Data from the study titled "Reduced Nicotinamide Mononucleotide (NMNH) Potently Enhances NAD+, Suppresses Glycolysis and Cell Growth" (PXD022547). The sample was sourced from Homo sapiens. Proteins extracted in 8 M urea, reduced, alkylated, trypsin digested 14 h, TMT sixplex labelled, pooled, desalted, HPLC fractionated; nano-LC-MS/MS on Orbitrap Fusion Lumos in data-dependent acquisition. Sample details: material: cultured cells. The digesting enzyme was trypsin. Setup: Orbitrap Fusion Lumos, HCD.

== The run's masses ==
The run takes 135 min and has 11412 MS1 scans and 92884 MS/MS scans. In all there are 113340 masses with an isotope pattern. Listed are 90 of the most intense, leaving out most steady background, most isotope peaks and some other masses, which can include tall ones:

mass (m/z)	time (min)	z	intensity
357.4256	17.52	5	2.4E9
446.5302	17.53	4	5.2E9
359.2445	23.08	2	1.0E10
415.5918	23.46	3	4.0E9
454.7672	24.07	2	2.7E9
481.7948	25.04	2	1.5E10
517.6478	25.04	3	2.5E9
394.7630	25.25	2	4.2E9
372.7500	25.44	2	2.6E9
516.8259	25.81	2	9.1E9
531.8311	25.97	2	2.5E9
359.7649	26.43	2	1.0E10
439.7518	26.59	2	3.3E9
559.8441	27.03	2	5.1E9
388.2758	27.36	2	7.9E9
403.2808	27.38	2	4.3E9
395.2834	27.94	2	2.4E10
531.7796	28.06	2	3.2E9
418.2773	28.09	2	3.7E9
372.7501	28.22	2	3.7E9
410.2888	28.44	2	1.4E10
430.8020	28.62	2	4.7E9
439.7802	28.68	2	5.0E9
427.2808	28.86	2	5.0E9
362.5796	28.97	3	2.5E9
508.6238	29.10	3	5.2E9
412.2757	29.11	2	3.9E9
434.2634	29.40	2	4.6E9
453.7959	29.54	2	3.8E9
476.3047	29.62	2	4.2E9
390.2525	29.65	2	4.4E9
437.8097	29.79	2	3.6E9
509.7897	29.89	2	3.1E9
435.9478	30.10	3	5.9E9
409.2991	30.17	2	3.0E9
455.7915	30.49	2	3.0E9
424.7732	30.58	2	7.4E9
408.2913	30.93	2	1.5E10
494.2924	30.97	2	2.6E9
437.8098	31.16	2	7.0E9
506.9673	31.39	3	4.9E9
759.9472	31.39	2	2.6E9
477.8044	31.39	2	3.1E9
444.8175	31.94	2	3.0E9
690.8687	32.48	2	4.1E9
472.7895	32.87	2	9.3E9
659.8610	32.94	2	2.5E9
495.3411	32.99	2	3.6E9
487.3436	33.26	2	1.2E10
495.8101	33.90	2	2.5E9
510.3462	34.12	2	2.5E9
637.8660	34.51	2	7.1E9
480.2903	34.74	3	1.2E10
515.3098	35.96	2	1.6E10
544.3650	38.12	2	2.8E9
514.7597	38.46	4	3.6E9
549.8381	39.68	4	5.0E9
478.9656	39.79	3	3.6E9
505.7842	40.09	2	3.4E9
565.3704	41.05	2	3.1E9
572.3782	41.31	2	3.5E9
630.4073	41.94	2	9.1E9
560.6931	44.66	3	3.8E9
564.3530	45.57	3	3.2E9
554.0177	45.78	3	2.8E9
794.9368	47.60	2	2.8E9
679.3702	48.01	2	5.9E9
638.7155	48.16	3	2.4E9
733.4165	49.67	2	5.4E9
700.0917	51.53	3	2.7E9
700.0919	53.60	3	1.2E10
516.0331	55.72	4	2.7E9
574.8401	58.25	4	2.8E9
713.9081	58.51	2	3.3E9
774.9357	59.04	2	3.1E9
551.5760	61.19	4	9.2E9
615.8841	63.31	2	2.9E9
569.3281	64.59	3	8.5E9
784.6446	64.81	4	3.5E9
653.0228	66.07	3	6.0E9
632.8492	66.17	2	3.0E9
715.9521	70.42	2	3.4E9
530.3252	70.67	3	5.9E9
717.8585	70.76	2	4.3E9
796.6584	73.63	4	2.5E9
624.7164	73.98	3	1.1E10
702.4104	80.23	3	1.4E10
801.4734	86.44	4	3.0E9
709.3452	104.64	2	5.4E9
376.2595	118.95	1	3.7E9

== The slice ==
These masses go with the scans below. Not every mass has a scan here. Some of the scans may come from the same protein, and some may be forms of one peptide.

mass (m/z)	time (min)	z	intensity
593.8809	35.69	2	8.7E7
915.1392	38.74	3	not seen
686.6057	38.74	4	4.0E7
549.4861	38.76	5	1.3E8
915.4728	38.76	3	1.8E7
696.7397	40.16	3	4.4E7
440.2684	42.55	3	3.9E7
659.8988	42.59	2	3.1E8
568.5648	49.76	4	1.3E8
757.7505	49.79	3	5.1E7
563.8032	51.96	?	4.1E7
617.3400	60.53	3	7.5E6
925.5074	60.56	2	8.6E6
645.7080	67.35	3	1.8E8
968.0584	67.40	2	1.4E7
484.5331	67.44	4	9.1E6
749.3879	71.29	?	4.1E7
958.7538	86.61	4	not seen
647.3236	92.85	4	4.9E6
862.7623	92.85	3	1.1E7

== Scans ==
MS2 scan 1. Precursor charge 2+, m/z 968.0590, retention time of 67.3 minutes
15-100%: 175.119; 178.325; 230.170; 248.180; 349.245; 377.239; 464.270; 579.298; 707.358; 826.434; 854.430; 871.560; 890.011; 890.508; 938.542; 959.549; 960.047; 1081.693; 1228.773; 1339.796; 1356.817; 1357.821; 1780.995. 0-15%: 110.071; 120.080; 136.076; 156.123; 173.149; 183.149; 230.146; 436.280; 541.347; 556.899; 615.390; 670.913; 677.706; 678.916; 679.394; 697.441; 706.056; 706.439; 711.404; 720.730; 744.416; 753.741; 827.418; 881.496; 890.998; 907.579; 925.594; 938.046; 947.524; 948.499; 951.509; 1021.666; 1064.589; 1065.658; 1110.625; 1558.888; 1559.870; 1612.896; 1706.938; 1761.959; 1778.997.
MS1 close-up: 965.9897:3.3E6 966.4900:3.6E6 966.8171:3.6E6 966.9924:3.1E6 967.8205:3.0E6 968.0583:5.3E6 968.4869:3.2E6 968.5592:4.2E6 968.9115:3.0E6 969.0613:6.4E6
Shortlist:
1) [TMT6plex]-FSDQFPLPLK[TMT6plex]ER, 0.99
Source protein: Transportin-1 (TNPO1, Q92973)
What each peak is: y1 (175.119), y5 (871.560), y7 (1081.693), y7(2+) (541.347), y8 (1228.773), y9 (1356.817), y9(2+) (678.916), y11 (1558.888), b1 (377.239), b2 (464.270), b3 (579.298), b4 (707.358), b5 (854.430), y9-17 (1339.796), a1 (349.245), a2 (436.280), a5 (826.434), p-17(2+) (959.549), internal PLK[TMT6plex]E (697.441), internal PLPLK[TMT6plex]E (907.579), Imm-F (120.080), tag ion (230.170), p-17(2+) 13C (960.047), y9 13C (1357.821)

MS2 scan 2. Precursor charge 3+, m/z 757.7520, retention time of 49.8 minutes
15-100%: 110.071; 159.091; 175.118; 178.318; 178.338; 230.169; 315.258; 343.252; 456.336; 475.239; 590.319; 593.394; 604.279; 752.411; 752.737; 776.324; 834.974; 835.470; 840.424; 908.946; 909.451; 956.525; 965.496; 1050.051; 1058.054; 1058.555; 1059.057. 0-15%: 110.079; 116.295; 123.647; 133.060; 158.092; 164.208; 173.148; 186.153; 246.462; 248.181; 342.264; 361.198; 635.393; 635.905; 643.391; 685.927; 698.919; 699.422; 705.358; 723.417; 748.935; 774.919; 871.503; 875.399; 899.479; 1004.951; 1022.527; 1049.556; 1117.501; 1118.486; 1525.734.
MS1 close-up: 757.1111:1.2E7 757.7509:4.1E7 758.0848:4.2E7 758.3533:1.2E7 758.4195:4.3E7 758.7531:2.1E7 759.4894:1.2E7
Shortlist:
1) [TMT6plex]-ILHGFK[TMT6plex]NQVGDENWR, 0.99
Source protein: Transportin-1 (TNPO1, Q92973)
What each peak is: y1 (175.118), y2 (361.198), y3 (475.239), y4 (604.279), y6 (776.324), y7 (875.399), y9 (1117.501), b1 (343.252), b2 (456.336), b3 (593.394), b8(2+) (698.919), y1-17 (158.092), a1 (315.258), Imm-H (110.071), Imm-W (159.091), tag ion (230.169), b8(2+) 13C (699.422)

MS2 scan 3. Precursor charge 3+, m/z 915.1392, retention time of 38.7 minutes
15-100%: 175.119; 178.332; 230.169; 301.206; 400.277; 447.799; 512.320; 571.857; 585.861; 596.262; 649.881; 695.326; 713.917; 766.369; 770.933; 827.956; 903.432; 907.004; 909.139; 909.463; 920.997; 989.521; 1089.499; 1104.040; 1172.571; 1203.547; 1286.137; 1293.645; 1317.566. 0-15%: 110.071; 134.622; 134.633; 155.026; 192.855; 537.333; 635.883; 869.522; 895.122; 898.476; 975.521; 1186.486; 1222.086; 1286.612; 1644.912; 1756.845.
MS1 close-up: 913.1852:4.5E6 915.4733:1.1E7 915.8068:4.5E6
Shortlist:
1) [TMT6plex]-AVHK[TMT6plex]EFQQNNWHAVGC[Carbamidomethyl]GFR, 0.99
Source protein: Methionine adenosyltransferase 2 subunit beta (MAT2B, Q9NZL9)
What each peak is: y1 (175.119), y5 (596.262), y6 (695.326), y7 (766.369), y8 (903.432), y9 (1089.499), y10 (1203.547), y11 (1317.566), y16(2+) (1104.040), y17(2+) (1172.571), y18(2+) (1222.086), b1 (301.206), b2 (400.277), b3 (537.333), b4(2+) (447.799), b5(2+) (512.320), b6(2+) (585.861), b7(2+) (649.881), b8(2+) (713.917), b9(2+) (770.933), b10(2+) (827.956), b11(2+) (920.997), b12(2+) (989.521), p-18(3+) (909.139), p-17(3+) (909.463), Imm-H (110.071), tag ion (230.169)

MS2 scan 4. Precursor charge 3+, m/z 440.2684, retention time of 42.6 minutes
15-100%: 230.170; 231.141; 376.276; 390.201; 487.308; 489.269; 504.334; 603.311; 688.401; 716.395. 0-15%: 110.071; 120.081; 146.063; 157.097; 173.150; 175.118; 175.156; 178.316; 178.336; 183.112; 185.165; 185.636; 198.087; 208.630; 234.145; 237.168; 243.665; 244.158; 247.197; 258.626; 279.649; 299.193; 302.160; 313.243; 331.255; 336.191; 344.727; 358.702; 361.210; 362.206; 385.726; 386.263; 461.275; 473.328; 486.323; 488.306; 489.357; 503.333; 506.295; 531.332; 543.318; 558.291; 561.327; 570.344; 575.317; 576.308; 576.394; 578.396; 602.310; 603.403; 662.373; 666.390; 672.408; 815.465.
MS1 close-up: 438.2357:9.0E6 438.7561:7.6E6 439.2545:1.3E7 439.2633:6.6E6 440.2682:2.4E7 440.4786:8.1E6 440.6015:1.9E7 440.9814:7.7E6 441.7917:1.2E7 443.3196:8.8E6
Shortlist:
1) [TMT6plex]-C[Carbamidomethyl]VNLVQK[TMT6plex], 0.99
Source protein: Transportin-1 (TNPO1, Q92973)
What each peak is: y1 (376.276), y2 (504.334), y3 (603.403), b1 (390.201), b2 (489.269), b3 (603.311), b4 (716.395), b5 (815.465), y2-18 (486.323), y2-17 (487.308), y2-17(2+) (244.158), a1 (362.206), a2 (461.275), a3 (575.317), a4 (688.401), tag ion (230.170)

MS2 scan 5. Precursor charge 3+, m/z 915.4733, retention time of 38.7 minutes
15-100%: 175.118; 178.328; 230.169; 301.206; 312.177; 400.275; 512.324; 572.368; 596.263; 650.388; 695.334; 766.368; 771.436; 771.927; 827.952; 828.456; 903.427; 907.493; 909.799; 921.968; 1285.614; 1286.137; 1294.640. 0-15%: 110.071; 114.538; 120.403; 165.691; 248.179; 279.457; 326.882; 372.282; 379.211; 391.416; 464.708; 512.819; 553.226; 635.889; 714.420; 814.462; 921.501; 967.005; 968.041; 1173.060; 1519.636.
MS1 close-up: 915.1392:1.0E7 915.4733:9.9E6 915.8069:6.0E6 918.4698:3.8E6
Shortlist:
1) [TMT6plex]-AVHK[TMT6plex]EFQQNNWHAVGC[Carbamidomethyl]GFR with an M+1 precursor, 0.90
2) [TMT6plex]-AVHK[TMT6plex]EFQ[Deamidated]QNNWHAVGC[Carbamidomethyl]GFR, 0.05
Deamidation and a 13C precursor both add about 1 Da.
Source protein: Methionine adenosyltransferase 2 subunit beta (MAT2B, Q9NZL9)
What each peak is (first sequence): y1 (175.118), y3 (379.211), y5 (596.263), y6 (695.334), y7 (766.368), y8 (903.427), b1 (301.206), b2 (400.275), b5(2+) (512.324), b10(2+) (827.952), a2 (372.282), internal HK[TMT6plex]EF (771.436), Imm-H (110.071), tag ion (230.169), b10(2+) 13C (828.456)

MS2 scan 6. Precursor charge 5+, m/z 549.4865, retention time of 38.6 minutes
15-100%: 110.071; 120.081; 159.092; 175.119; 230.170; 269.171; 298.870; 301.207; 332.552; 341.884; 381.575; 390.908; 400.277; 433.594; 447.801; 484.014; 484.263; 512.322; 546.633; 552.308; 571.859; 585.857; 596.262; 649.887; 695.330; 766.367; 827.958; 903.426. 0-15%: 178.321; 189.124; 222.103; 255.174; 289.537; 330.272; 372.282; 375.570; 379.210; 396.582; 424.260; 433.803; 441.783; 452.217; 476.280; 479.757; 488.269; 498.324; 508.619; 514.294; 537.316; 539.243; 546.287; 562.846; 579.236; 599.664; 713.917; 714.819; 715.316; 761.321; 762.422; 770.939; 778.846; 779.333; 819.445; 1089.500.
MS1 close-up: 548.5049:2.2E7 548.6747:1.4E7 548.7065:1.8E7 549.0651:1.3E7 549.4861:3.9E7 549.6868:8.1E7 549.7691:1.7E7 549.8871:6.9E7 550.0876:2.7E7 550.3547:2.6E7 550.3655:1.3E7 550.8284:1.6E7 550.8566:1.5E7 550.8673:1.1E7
Same neutral mass as scan 3, in a different charge state and at about the same time. The peaks in common include scan 3's b9(2+), b10(2+), y1, y5, y6, y7, y8 and y9.
Shortlist:
1) [TMT6plex]-AVHK[TMT6plex]EFQQNNWHAVGC[Carbamidomethyl]GFR, 0.99
Source protein: Methionine adenosyltransferase 2 subunit beta (MAT2B, Q9NZL9)
What each peak is: y1 (175.119), y3 (379.210), y4 (539.243), y5 (596.262), y6 (695.330), y7 (766.367), y8 (903.426), y8(2+) (452.217), y9 (1089.500), b1 (301.207), b2 (400.277), b3(2+) (269.171), b4(2+) (447.801), b4(3+) (298.870), b5(2+) (512.322), b5(3+) (341.884), b6(2+) (585.857), b6(3+) (390.908), b7(2+) (649.887), b7(3+) (433.594), b8(2+) (713.917), b8(3+) (476.280), b9(2+) (770.939), b9(3+) (514.294), b10(2+) (827.958), b10(3+) (552.308), y5-17 (579.236), y12-17(2+) (714.819), y13-17(2+) (778.846), b9-17(2+) (762.422), b10-17(2+) (819.445), a2 (372.282), Imm-H (110.071), Imm-F (120.081), Imm-W (159.092), tag ion (230.170), y12-17(2+) 13C (715.316)

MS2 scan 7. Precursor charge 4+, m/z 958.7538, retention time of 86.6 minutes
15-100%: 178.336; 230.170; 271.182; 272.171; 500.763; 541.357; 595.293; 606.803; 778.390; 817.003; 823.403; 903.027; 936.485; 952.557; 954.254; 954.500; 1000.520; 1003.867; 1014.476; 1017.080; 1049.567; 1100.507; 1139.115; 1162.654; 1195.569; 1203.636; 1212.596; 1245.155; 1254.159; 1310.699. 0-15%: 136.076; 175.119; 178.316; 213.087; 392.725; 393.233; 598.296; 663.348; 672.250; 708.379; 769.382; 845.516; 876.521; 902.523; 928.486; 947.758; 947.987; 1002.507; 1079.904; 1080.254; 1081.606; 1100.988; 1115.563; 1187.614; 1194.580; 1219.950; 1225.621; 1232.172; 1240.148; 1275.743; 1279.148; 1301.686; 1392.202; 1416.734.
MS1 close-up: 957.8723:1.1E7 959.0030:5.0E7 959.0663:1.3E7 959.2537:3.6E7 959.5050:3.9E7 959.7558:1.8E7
Shortlist:
1) [TMT6plex]-YSDIDIILLK[TMT6plex]GDVEEDETIPDSEQDIRPR, 0.99
Source protein: Transportin-1 (TNPO1, Q92973)
What each peak is: y1 (175.119), y2 (272.171), y4 (541.357), y4(2+) (271.182), y6(2+) (392.725), y8 (1000.520), y8(2+) (500.763), y10 (1212.596), y10(2+) (606.803), y11(2+) (663.348), y13(2+) (778.390), y17(2+) (1014.476), y19(2+) (1100.507), y20(2+) (1279.148), y22(2+) (1392.202), y22(3+) (928.486), y24(3+) (1003.867), y26(3+) (1079.904), b1 (393.233), b3 (595.293), b4 (708.379), b5 (823.403), b6 (936.485), b7 (1049.567), b8 (1162.654), b9 (1275.743), b10(2+) (817.003), b11(2+) (845.516), b12(2+) (903.027), b13(2+) (952.557), b14(2+) (1017.080), b15(2+) (1081.606), b16(2+) (1139.115), b17(2+) (1203.636), b18(2+) (1254.159), b19(2+) (1310.699), b21(2+) (1416.734), b27(3+) (1187.614), b28(3+) (1219.950), y10-18 (1194.580), y10-17 (1195.569), y10-17(2+) (598.296), y13-18(2+) (769.382), b18-18(2+) (1245.155), b19-18(2+) (1301.686), p-18(4+) (954.254), p-17(4+) (954.500), internal PD (213.087), internal PDSEQD (672.250), Imm-Y (136.076), tag ion (230.170)

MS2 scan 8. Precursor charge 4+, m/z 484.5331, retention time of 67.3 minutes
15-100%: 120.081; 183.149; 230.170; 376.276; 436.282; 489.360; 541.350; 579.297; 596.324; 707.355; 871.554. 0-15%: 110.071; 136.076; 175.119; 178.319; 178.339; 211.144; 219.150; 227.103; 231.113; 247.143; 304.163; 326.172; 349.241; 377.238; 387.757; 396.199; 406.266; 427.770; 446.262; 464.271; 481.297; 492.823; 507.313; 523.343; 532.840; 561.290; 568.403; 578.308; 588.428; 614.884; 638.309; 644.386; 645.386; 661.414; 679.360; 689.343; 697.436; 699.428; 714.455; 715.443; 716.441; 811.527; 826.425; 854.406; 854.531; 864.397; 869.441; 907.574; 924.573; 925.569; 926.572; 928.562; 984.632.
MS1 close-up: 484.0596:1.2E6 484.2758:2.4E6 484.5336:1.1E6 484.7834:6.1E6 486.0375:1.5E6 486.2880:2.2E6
Same neutral mass as scan 1, at another charge and at about the same time. Recurring here: scan 1's b1, b2, b3, b4, y1, y5 and y7(2+).
Shortlist:
1) [TMT6plex]-FSDQFPLPLK[TMT6plex]ER, 0.99
Source protein: Transportin-1 (TNPO1, Q92973)
What each peak is: y1 (175.119), y2 (304.163), y3 (661.414), y4(2+) (387.757), y5 (871.554), y5(2+) (436.282), y6 (984.632), y6(2+) (492.823), y7(2+) (541.350), y8(2+) (614.884), b1 (377.238), b2 (464.271), b3 (579.297), b4 (707.355), y3-17 (644.386), y5-17 (854.531), y5-17(2+) (427.770), y7-17(2+) (532.840), b2-18 (446.262), b3-18 (561.290), b4-18 (689.343), a1 (349.241), a4 (679.360), internal PL-28 (183.149), internal PL (211.144), internal PLK[TMT6plex] (568.403), Imm-F (120.081), tag ion (230.170)

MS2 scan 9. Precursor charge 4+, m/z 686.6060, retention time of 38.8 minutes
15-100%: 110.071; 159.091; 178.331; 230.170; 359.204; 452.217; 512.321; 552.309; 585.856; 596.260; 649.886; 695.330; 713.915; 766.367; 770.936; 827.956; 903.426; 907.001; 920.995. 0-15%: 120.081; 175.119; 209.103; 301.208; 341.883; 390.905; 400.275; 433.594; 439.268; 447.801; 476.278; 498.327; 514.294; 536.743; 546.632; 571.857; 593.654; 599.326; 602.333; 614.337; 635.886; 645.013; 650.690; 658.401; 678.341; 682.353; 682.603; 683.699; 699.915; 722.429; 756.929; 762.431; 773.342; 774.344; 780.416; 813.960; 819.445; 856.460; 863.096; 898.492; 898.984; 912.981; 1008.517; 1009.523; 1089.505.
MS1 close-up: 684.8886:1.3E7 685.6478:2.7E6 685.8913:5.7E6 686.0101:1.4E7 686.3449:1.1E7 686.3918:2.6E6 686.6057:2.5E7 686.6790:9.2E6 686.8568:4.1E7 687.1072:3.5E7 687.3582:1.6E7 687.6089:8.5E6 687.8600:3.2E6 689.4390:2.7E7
Same neutral mass as scan 3, at another charge and at about the same time. Shared peaks include scan 3's b10(2+), b11(2+), y1, y5, y6, y7, y8 and y9.
Shortlist:
1) [TMT6plex]-AVHK[TMT6plex]EFQQNNWHAVGC[Carbamidomethyl]GFR, 0.99
Source protein: Methionine adenosyltransferase 2 subunit beta (MAT2B, Q9NZL9)
What each peak is: y1 (175.119), y5 (596.260), y6 (695.330), y7 (766.367), y8 (903.426), y8(2+) (452.217), y9 (1089.505), b1 (301.208), b2 (400.275), b4(2+) (447.801), b5(2+) (512.321), b5(3+) (341.883), b6(2+) (585.856), b6(3+) (390.905), b7(2+) (649.886), b7(3+) (433.594), b8(2+) (713.915), b8(3+) (476.278), b9(2+) (770.936), b9(3+) (514.294), b10(2+) (827.956), b10(3+) (552.309), b11(2+) (920.995), b11(3+) (614.337), b13(3+) (683.699), y9-17(2+) (536.743), b10-17(2+) (819.445), p-17(4+) (682.353), internal HA (209.103), internal K[TMT6plex]EFQ (762.431), Imm-H (110.071), Imm-F (120.081), Imm-W (159.091), tag ion (230.170), p-17(4+) 13C (682.603)

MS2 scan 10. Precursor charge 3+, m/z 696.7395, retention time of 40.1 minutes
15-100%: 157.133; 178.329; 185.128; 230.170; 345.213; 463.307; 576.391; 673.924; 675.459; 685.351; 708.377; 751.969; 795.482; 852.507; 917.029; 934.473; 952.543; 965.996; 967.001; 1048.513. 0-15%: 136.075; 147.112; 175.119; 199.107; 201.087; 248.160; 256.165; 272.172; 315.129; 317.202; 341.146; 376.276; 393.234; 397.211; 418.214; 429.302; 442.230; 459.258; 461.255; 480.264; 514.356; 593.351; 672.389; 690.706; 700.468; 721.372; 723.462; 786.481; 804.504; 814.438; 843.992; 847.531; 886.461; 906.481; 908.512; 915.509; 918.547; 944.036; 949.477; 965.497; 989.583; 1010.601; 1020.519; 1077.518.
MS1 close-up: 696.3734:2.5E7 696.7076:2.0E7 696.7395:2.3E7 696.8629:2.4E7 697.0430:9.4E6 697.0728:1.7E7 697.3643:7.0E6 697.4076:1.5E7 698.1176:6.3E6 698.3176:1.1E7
Shortlist: no confident match
A peptide near this m/z would explain some peaks: [TMT6plex]-SSGPYGGGGQYFAK[TMT6plex]PR (3+), giving y1 (175.119), y2 (272.172), b3 (461.255), y4 (700.468), b5 (721.372), y5 (847.531), y6 (1010.601), b10 (1077.518)

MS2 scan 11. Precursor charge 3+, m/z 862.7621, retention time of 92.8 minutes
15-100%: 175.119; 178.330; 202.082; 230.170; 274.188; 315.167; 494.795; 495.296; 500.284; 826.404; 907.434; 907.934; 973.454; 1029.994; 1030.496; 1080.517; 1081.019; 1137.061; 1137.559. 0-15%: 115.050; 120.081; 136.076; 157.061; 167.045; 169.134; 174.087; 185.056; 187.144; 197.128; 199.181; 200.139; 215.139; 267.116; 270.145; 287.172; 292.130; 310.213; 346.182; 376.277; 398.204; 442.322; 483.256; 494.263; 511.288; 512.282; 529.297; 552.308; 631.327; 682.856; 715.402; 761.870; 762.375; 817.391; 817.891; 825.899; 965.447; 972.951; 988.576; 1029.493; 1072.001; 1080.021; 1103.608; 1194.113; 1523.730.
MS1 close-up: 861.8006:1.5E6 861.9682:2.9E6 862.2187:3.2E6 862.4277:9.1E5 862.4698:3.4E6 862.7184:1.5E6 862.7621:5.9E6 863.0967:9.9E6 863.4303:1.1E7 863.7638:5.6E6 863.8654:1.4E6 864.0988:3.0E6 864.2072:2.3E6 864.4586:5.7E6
Shortlist:
1) SNILTLMYQC[Carbamidomethyl]MQDK[TMT6plex]MPEVR, 0.99
Source protein: Transportin-1 (TNPO1, Q92973)
What each peak is: y1 (175.119), y2 (274.188), y4 (500.284), y5 (631.327), y6 (988.576), y6(2+) (494.795), y7 (1103.608), y7(2+) (552.308), y10(2+) (761.870), y11(2+) (825.899), y12(2+) (907.434), y13(2+) (972.951), y14(2+) (1029.493), y15(2+) (1080.021), b2 (202.082), b3 (315.167), b5 (529.297), y4-17 (483.256), y11-17(2+) (817.391), b2-17 (185.056), b5-18 (511.288), a2 (174.087), a3 (287.172), internal LT-28 (187.144), internal LT-18 (197.128), internal LT (215.139), internal YQ (292.130), internal TLM (346.182), internal K[TMT6plex]MPE (715.402), Imm-Y (136.076), tag ion (230.170), y6(2+) 13C (495.296), y11-17(2+) 13C (817.891), y12(2+) 13C (907.934)

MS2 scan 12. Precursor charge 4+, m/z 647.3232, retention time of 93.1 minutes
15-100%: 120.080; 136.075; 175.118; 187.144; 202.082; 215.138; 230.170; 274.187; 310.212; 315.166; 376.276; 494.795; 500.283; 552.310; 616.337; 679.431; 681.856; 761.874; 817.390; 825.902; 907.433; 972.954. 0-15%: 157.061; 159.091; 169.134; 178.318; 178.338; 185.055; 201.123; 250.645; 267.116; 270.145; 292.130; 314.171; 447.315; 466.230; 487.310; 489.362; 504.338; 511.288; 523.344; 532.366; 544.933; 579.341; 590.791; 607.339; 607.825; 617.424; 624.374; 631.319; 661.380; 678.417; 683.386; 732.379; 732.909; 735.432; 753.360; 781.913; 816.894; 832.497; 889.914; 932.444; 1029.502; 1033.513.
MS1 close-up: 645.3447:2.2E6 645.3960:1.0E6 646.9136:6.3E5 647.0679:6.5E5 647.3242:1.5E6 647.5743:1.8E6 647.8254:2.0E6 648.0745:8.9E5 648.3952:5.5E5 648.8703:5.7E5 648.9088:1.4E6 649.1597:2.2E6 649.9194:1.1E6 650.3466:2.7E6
Same neutral mass as scan 11, at another charge and at about the same time. Recurring here: that scan's y5, y6(2+), y7(2+), y10(2+), y11(2+), y12(2+), y13(2+) and y14(2+).
Shortlist:
1) SNILTLMYQC[Carbamidomethyl]MQDK[TMT6plex]MPEVR, 0.99
Source protein: Transportin-1 (TNPO1, Q92973)
What each peak is: y1 (175.118), y2 (274.187), y4 (500.283), y4(2+) (250.645), y5 (631.319), y6(2+) (494.795), y7(2+) (552.310), y8(2+) (616.337), y9(2+) (681.856), y10(2+) (761.874), y11(2+) (825.902), y12(2+) (907.433), y13(2+) (972.954), y14(2+) (1029.502), b2 (202.082), b3 (315.166), y8-17(2+) (607.825), y10-17(2+) (753.360), y11-18(2+) (816.894), y11-17(2+) (817.390), b2-17 (185.055), b5-18 (511.288), b6-18 (624.374), internal LT-28 (187.144), internal LT (215.138), internal YQ (292.130), Imm-Y (136.075), tag ion (230.170)

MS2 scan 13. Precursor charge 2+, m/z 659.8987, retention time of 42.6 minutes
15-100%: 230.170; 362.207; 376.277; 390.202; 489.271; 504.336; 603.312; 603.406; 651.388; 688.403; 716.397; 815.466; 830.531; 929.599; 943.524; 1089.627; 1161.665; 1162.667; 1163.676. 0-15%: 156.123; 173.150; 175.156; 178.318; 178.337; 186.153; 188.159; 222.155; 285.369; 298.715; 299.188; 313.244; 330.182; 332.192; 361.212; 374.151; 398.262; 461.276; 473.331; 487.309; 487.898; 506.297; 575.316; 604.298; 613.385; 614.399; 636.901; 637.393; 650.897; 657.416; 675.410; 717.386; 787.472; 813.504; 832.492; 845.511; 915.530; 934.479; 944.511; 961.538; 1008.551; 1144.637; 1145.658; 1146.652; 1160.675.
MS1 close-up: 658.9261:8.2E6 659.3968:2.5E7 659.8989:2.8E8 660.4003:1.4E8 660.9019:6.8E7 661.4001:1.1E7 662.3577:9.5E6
The same neutral mass as scan 4, in a different charge state and at about the same time. The peaks in common include scan 4's b1, b2, b3, b4, b5, y1, y2 and y3.
Shortlist:
1) [TMT6plex]-C[Carbamidomethyl]VNLVQK[TMT6plex], 0.99
Source protein: Transportin-1 (TNPO1, Q92973)
What each peak is: y1 (376.277), y2 (504.336), y3 (603.406), y5 (830.531), y6 (929.599), b1 (390.202), b2 (489.271), b3 (603.312), b4 (716.397), b5 (815.466), b6 (943.524), y2-17 (487.309), y5-17 (813.504), a1 (362.207), a2 (461.276), a3 (575.316), a4 (688.403), a5 (787.472), a6 (915.530), p-18(2+) (650.897), p-17(2+) (651.388), tag ion (230.170)

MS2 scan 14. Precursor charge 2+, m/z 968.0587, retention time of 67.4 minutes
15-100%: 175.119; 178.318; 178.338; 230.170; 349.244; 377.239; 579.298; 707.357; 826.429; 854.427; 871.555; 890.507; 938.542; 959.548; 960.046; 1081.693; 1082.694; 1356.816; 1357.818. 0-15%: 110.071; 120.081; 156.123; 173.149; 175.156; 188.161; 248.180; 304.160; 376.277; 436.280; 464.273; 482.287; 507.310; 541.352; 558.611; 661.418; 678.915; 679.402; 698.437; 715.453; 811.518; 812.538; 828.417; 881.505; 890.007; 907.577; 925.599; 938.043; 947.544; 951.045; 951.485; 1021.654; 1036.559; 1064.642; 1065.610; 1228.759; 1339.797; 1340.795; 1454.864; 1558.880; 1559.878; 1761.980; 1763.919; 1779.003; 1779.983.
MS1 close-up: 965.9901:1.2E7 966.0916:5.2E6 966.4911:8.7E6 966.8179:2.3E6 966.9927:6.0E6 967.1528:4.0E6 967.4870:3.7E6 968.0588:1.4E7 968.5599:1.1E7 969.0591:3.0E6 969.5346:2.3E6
The same neutral mass as scan 8, at another charge and at about the same time. Shared peaks include scan 8's b2, b3, b4, y1, y2, y3, y5 and y7(2+).
Shortlist:
1) [TMT6plex]-FSDQFPLPLK[TMT6plex]ER, 0.99
Source protein: Transportin-1 (TNPO1, Q92973)
What each peak is: y1 (175.119), y2 (304.160), y3 (661.418), y5 (871.555), y7 (1081.693), y7(2+) (541.352), y8 (1228.759), y9 (1356.816), y9(2+) (678.915), y11 (1558.880), b1 (377.239), b2 (464.273), b3 (579.298), b4 (707.357), b5 (854.427), b6 (951.485), y9-17 (1339.797), a1 (349.244), a2 (436.280), a5 (826.429), p-17(2+) (959.548), internal PLPLK[TMT6plex]E (907.577), Imm-F (120.081), tag ion (230.170), p-17(2+) 13C (960.046), y7 13C (1082.694), y9-17 13C (1340.795), y9 13C (1357.818)

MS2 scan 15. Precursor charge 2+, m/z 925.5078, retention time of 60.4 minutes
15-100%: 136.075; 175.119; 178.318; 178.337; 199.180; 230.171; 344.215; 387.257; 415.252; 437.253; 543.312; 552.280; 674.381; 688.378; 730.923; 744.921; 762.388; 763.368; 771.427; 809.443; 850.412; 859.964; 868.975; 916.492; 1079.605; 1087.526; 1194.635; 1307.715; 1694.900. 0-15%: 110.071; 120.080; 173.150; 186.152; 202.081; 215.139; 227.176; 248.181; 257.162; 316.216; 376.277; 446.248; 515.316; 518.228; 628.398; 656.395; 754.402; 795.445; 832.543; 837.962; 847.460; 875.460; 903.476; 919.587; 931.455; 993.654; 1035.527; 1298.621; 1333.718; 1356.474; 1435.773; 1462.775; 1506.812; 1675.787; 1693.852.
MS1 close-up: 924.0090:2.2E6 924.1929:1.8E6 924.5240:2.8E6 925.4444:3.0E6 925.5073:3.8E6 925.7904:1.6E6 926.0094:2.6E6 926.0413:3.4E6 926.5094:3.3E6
Shortlist:
1) [TMT6plex]-NAQLDC[Carbamidomethyl]SK[TMT6plex]LETL, 0.99
Source protein: Methionine adenosyltransferase 2 subunit beta (MAT2B, Q9NZL9)
What each peak is: y5 (832.543), y7 (1079.605), y8 (1194.635), y9 (1307.715), y10 (1435.773), y11 (1506.812), b1 (344.215), b2 (415.252), b3 (543.312), b4 (656.395), b5 (771.427), b6 (931.455), b8(2+) (688.378), b9(2+) (744.921), b10(2+) (809.443), b11(2+) (859.964), y2-18 (215.139), b5-17 (754.402), a1 (316.216), a2 (387.257), a3 (515.316), a4 (628.398), tag ion (230.171)

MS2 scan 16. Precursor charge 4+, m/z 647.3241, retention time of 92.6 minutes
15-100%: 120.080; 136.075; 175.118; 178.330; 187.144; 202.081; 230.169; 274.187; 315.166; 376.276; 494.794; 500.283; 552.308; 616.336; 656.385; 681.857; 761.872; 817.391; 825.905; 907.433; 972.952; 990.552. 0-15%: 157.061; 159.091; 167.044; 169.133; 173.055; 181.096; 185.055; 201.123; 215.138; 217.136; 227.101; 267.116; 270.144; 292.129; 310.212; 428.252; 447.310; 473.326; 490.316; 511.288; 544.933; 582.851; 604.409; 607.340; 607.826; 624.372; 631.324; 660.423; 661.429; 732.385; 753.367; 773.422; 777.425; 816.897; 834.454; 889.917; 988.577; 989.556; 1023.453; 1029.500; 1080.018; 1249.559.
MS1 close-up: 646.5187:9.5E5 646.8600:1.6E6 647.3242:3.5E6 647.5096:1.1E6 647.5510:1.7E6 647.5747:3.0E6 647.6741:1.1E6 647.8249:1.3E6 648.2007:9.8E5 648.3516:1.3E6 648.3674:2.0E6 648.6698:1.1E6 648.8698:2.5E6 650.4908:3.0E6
Same neutral mass as scan 11, at another charge and at about the same time. Recurring here: that scan's y6(2+), y7(2+), y10(2+), y11(2+), y12(2+), y13(2+), y14(2+) and y15(2+).
Shortlist:
1) SNILTLMYQC[Carbamidomethyl]MQDK[TMT6plex]MPEVR, 0.99
Source protein: Transportin-1 (TNPO1, Q92973)
What each peak is: y1 (175.118), y2 (274.187), y4 (500.283), y5 (631.324), y6 (988.577), y6(2+) (494.794), y7(2+) (552.308), y8(2+) (616.336), y9(2+) (681.857), y10(2+) (761.872), y11(2+) (825.905), y12(2+) (907.433), y13(2+) (972.952), y14(2+) (1029.500), y15(2+) (1080.018), b2 (202.081), b3 (315.166), b4 (428.252), b7 (773.422), y8-17(2+) (607.826), y11-18(2+) (816.897), y11-17(2+) (817.391), b2-17 (185.055), b5-18 (511.288), b6-18 (624.372), internal LT-28 (187.144), internal LT (215.138), internal PE (227.101), internal YQ (292.129), Imm-Y (136.075), tag ion (230.169)

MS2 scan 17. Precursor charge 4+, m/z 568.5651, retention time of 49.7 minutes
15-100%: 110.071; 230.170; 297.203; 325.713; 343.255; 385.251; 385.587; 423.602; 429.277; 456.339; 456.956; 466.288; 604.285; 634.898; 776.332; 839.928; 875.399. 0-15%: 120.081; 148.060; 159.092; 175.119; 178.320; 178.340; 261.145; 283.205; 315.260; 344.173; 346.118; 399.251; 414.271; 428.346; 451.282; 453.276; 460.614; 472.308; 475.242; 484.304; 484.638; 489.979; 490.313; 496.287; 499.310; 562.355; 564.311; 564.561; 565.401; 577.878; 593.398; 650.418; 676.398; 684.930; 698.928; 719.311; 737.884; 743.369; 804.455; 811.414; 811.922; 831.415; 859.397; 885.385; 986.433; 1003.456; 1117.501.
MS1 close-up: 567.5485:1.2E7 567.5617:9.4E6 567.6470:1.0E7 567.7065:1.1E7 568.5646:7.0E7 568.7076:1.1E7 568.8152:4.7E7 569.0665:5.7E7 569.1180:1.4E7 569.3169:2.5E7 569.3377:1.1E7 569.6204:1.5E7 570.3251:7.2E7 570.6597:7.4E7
Same neutral mass as scan 2, in a different charge state and at about the same time. The peaks in common include that scan's b3, b8(2+), y1, y3, y4, y6, y7 and y9.
Shortlist:
1) [TMT6plex]-ILHGFK[TMT6plex]NQVGDENWR, 0.99
Source protein: Transportin-1 (TNPO1, Q92973)
What each peak is: y1 (175.119), y3 (475.242), y4 (604.285), y5 (719.311), y6 (776.332), y7 (875.399), y8 (1003.456), y9 (1117.501), y10(2+) (737.884), y11(2+) (811.414), y12(2+) (839.928), b1 (343.255), b2 (456.339), b3 (593.398), b3(2+) (297.203), b4 (650.418), b4(2+) (325.713), b5(2+) (399.251), b6(2+) (577.878), b6(3+) (385.587), b7(2+) (634.898), b7(3+) (423.602), b8(2+) (698.928), b8(3+) (466.288), b9(3+) (499.310), y2-17 (344.173), y8-17 (986.433), y12-17(2+) (831.415), a1 (315.260), a2 (428.346), a3 (565.401), p-17(4+) (564.311), internal K[TMT6plex]N (472.308), internal GFK[TMT6plex] (562.355), internal GFK[TMT6plex]N (676.398), Imm-H (110.071), Imm-F (120.081), Imm-W (159.092), tag ion (230.170), p-17(4+) 13C (564.561), y11(2+) 13C (811.922)

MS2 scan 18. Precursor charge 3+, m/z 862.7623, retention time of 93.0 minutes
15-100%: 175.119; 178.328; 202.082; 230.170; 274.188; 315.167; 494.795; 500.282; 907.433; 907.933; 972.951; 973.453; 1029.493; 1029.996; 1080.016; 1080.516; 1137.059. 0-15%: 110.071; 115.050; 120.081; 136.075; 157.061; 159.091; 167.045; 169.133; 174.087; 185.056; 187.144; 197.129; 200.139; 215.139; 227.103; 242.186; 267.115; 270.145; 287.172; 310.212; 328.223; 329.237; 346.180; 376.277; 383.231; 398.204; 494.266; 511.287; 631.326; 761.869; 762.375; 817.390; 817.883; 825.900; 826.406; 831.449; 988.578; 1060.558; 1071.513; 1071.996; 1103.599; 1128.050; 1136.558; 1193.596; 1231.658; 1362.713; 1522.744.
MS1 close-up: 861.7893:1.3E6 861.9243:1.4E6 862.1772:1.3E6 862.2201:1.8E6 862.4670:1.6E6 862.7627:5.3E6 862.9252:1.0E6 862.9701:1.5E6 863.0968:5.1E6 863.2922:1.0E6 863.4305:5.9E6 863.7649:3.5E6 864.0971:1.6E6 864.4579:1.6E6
Same precursor as scan 11 and at about the same time. Shared peaks include that scan's y6(2+), y7, y10(2+), y11(2+), y12(2+), y13(2+), y14(2+) and y15(2+).
Shortlist:
1) SNILTLMYQC[Carbamidomethyl]MQDK[TMT6plex]MPEVR, 0.99
Source protein: Transportin-1 (TNPO1, Q92973)
What each peak is: y1 (175.119), y2 (274.188), y4 (500.282), y5 (631.326), y6 (988.578), y6(2+) (494.795), y7 (1103.599), y8 (1231.658), y9 (1362.713), y10 (1522.744), y10(2+) (761.869), y11(2+) (825.900), y12(2+) (907.433), y13(2+) (972.951), y14(2+) (1029.493), y15(2+) (1080.016), y16(2+) (1136.558), b2 (202.082), b3 (315.167), y11-17(2+) (817.390), y15-17(2+) (1071.513), y16-17(2+) (1128.050), b2-17 (185.056), b5-18 (511.287), a2 (174.087), a3 (287.172), internal LT-28 (187.144), internal LT-18 (197.129), internal LT (215.139), internal PE (227.103), internal ILT-18 (310.212), internal ILT (328.223), internal TLM (346.180), Imm-Y (136.075), tag ion (230.170), y10(2+) 13C (762.375), y11(2+) 13C (826.406), y12(2+) 13C (907.933), y13(2+) 13C (973.453), y14(2+) 13C (1029.996), y15(2+) 13C (1080.516)

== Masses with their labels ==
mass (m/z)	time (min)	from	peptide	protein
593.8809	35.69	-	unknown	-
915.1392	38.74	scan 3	[TMT6plex]-AVHK[TMT6plex]EFQQNNWHAVGC[Carbamidomethyl]GFR	MAT2B
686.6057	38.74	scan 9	[TMT6plex]-AVHK[TMT6plex]EFQQNNWHAVGC[Carbamidomethyl]GFR	MAT2B
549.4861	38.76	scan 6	[TMT6plex]-AVHK[TMT6plex]EFQQNNWHAVGC[Carbamidomethyl]GFR	MAT2B
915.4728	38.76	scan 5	[TMT6plex]-AVHK[TMT6plex]EFQQNNWHAVGC[Carbamidomethyl]GFR with an M+1 precursor	MAT2B
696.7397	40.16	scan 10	unknown	-
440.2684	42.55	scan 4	[TMT6plex]-C[Carbamidomethyl]VNLVQK[TMT6plex]	TNPO1
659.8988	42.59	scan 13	[TMT6plex]-C[Carbamidomethyl]VNLVQK[TMT6plex]	TNPO1
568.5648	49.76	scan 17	[TMT6plex]-ILHGFK[TMT6plex]NQVGDENWR	TNPO1
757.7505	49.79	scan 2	[TMT6plex]-ILHGFK[TMT6plex]NQVGDENWR	TNPO1
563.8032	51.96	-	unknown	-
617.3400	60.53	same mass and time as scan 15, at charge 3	[TMT6plex]-NAQLDC[Carbamidomethyl]SK[TMT6plex]LETL	MAT2B
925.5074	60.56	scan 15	[TMT6plex]-NAQLDC[Carbamidomethyl]SK[TMT6plex]LETL	MAT2B
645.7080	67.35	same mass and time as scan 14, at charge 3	[TMT6plex]-FSDQFPLPLK[TMT6plex]ER	TNPO1
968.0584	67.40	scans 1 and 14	[TMT6plex]-FSDQFPLPLK[TMT6plex]ER	TNPO1
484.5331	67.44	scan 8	[TMT6plex]-FSDQFPLPLK[TMT6plex]ER	TNPO1
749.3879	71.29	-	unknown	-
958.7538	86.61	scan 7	[TMT6plex]-YSDIDIILLK[TMT6plex]GDVEEDETIPDSEQDIRPR	TNPO1
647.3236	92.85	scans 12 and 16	SNILTLMYQC[Carbamidomethyl]MQDK[TMT6plex]MPEVR	TNPO1
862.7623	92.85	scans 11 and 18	SNILTLMYQC[Carbamidomethyl]MQDK[TMT6plex]MPEVR	TNPO1

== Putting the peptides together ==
- Scans 1, 2, 4, 7, 8, 11, 12, 13, 14, 16, 17 and 18: 5 peptides of Transportin-1 (TNPO1, Q92973). These scans cover residues 318-346, 620-626, 674-692, 864-878 and 880-891 of its 898 residues.
- Scans 3, 5, 6, 9 and 15: 2 peptides of Methionine adenosyltransferase 2 subunit beta (MAT2B, Q9NZL9). These scans cover residues 43-61 and 292-303 of its 334 residues.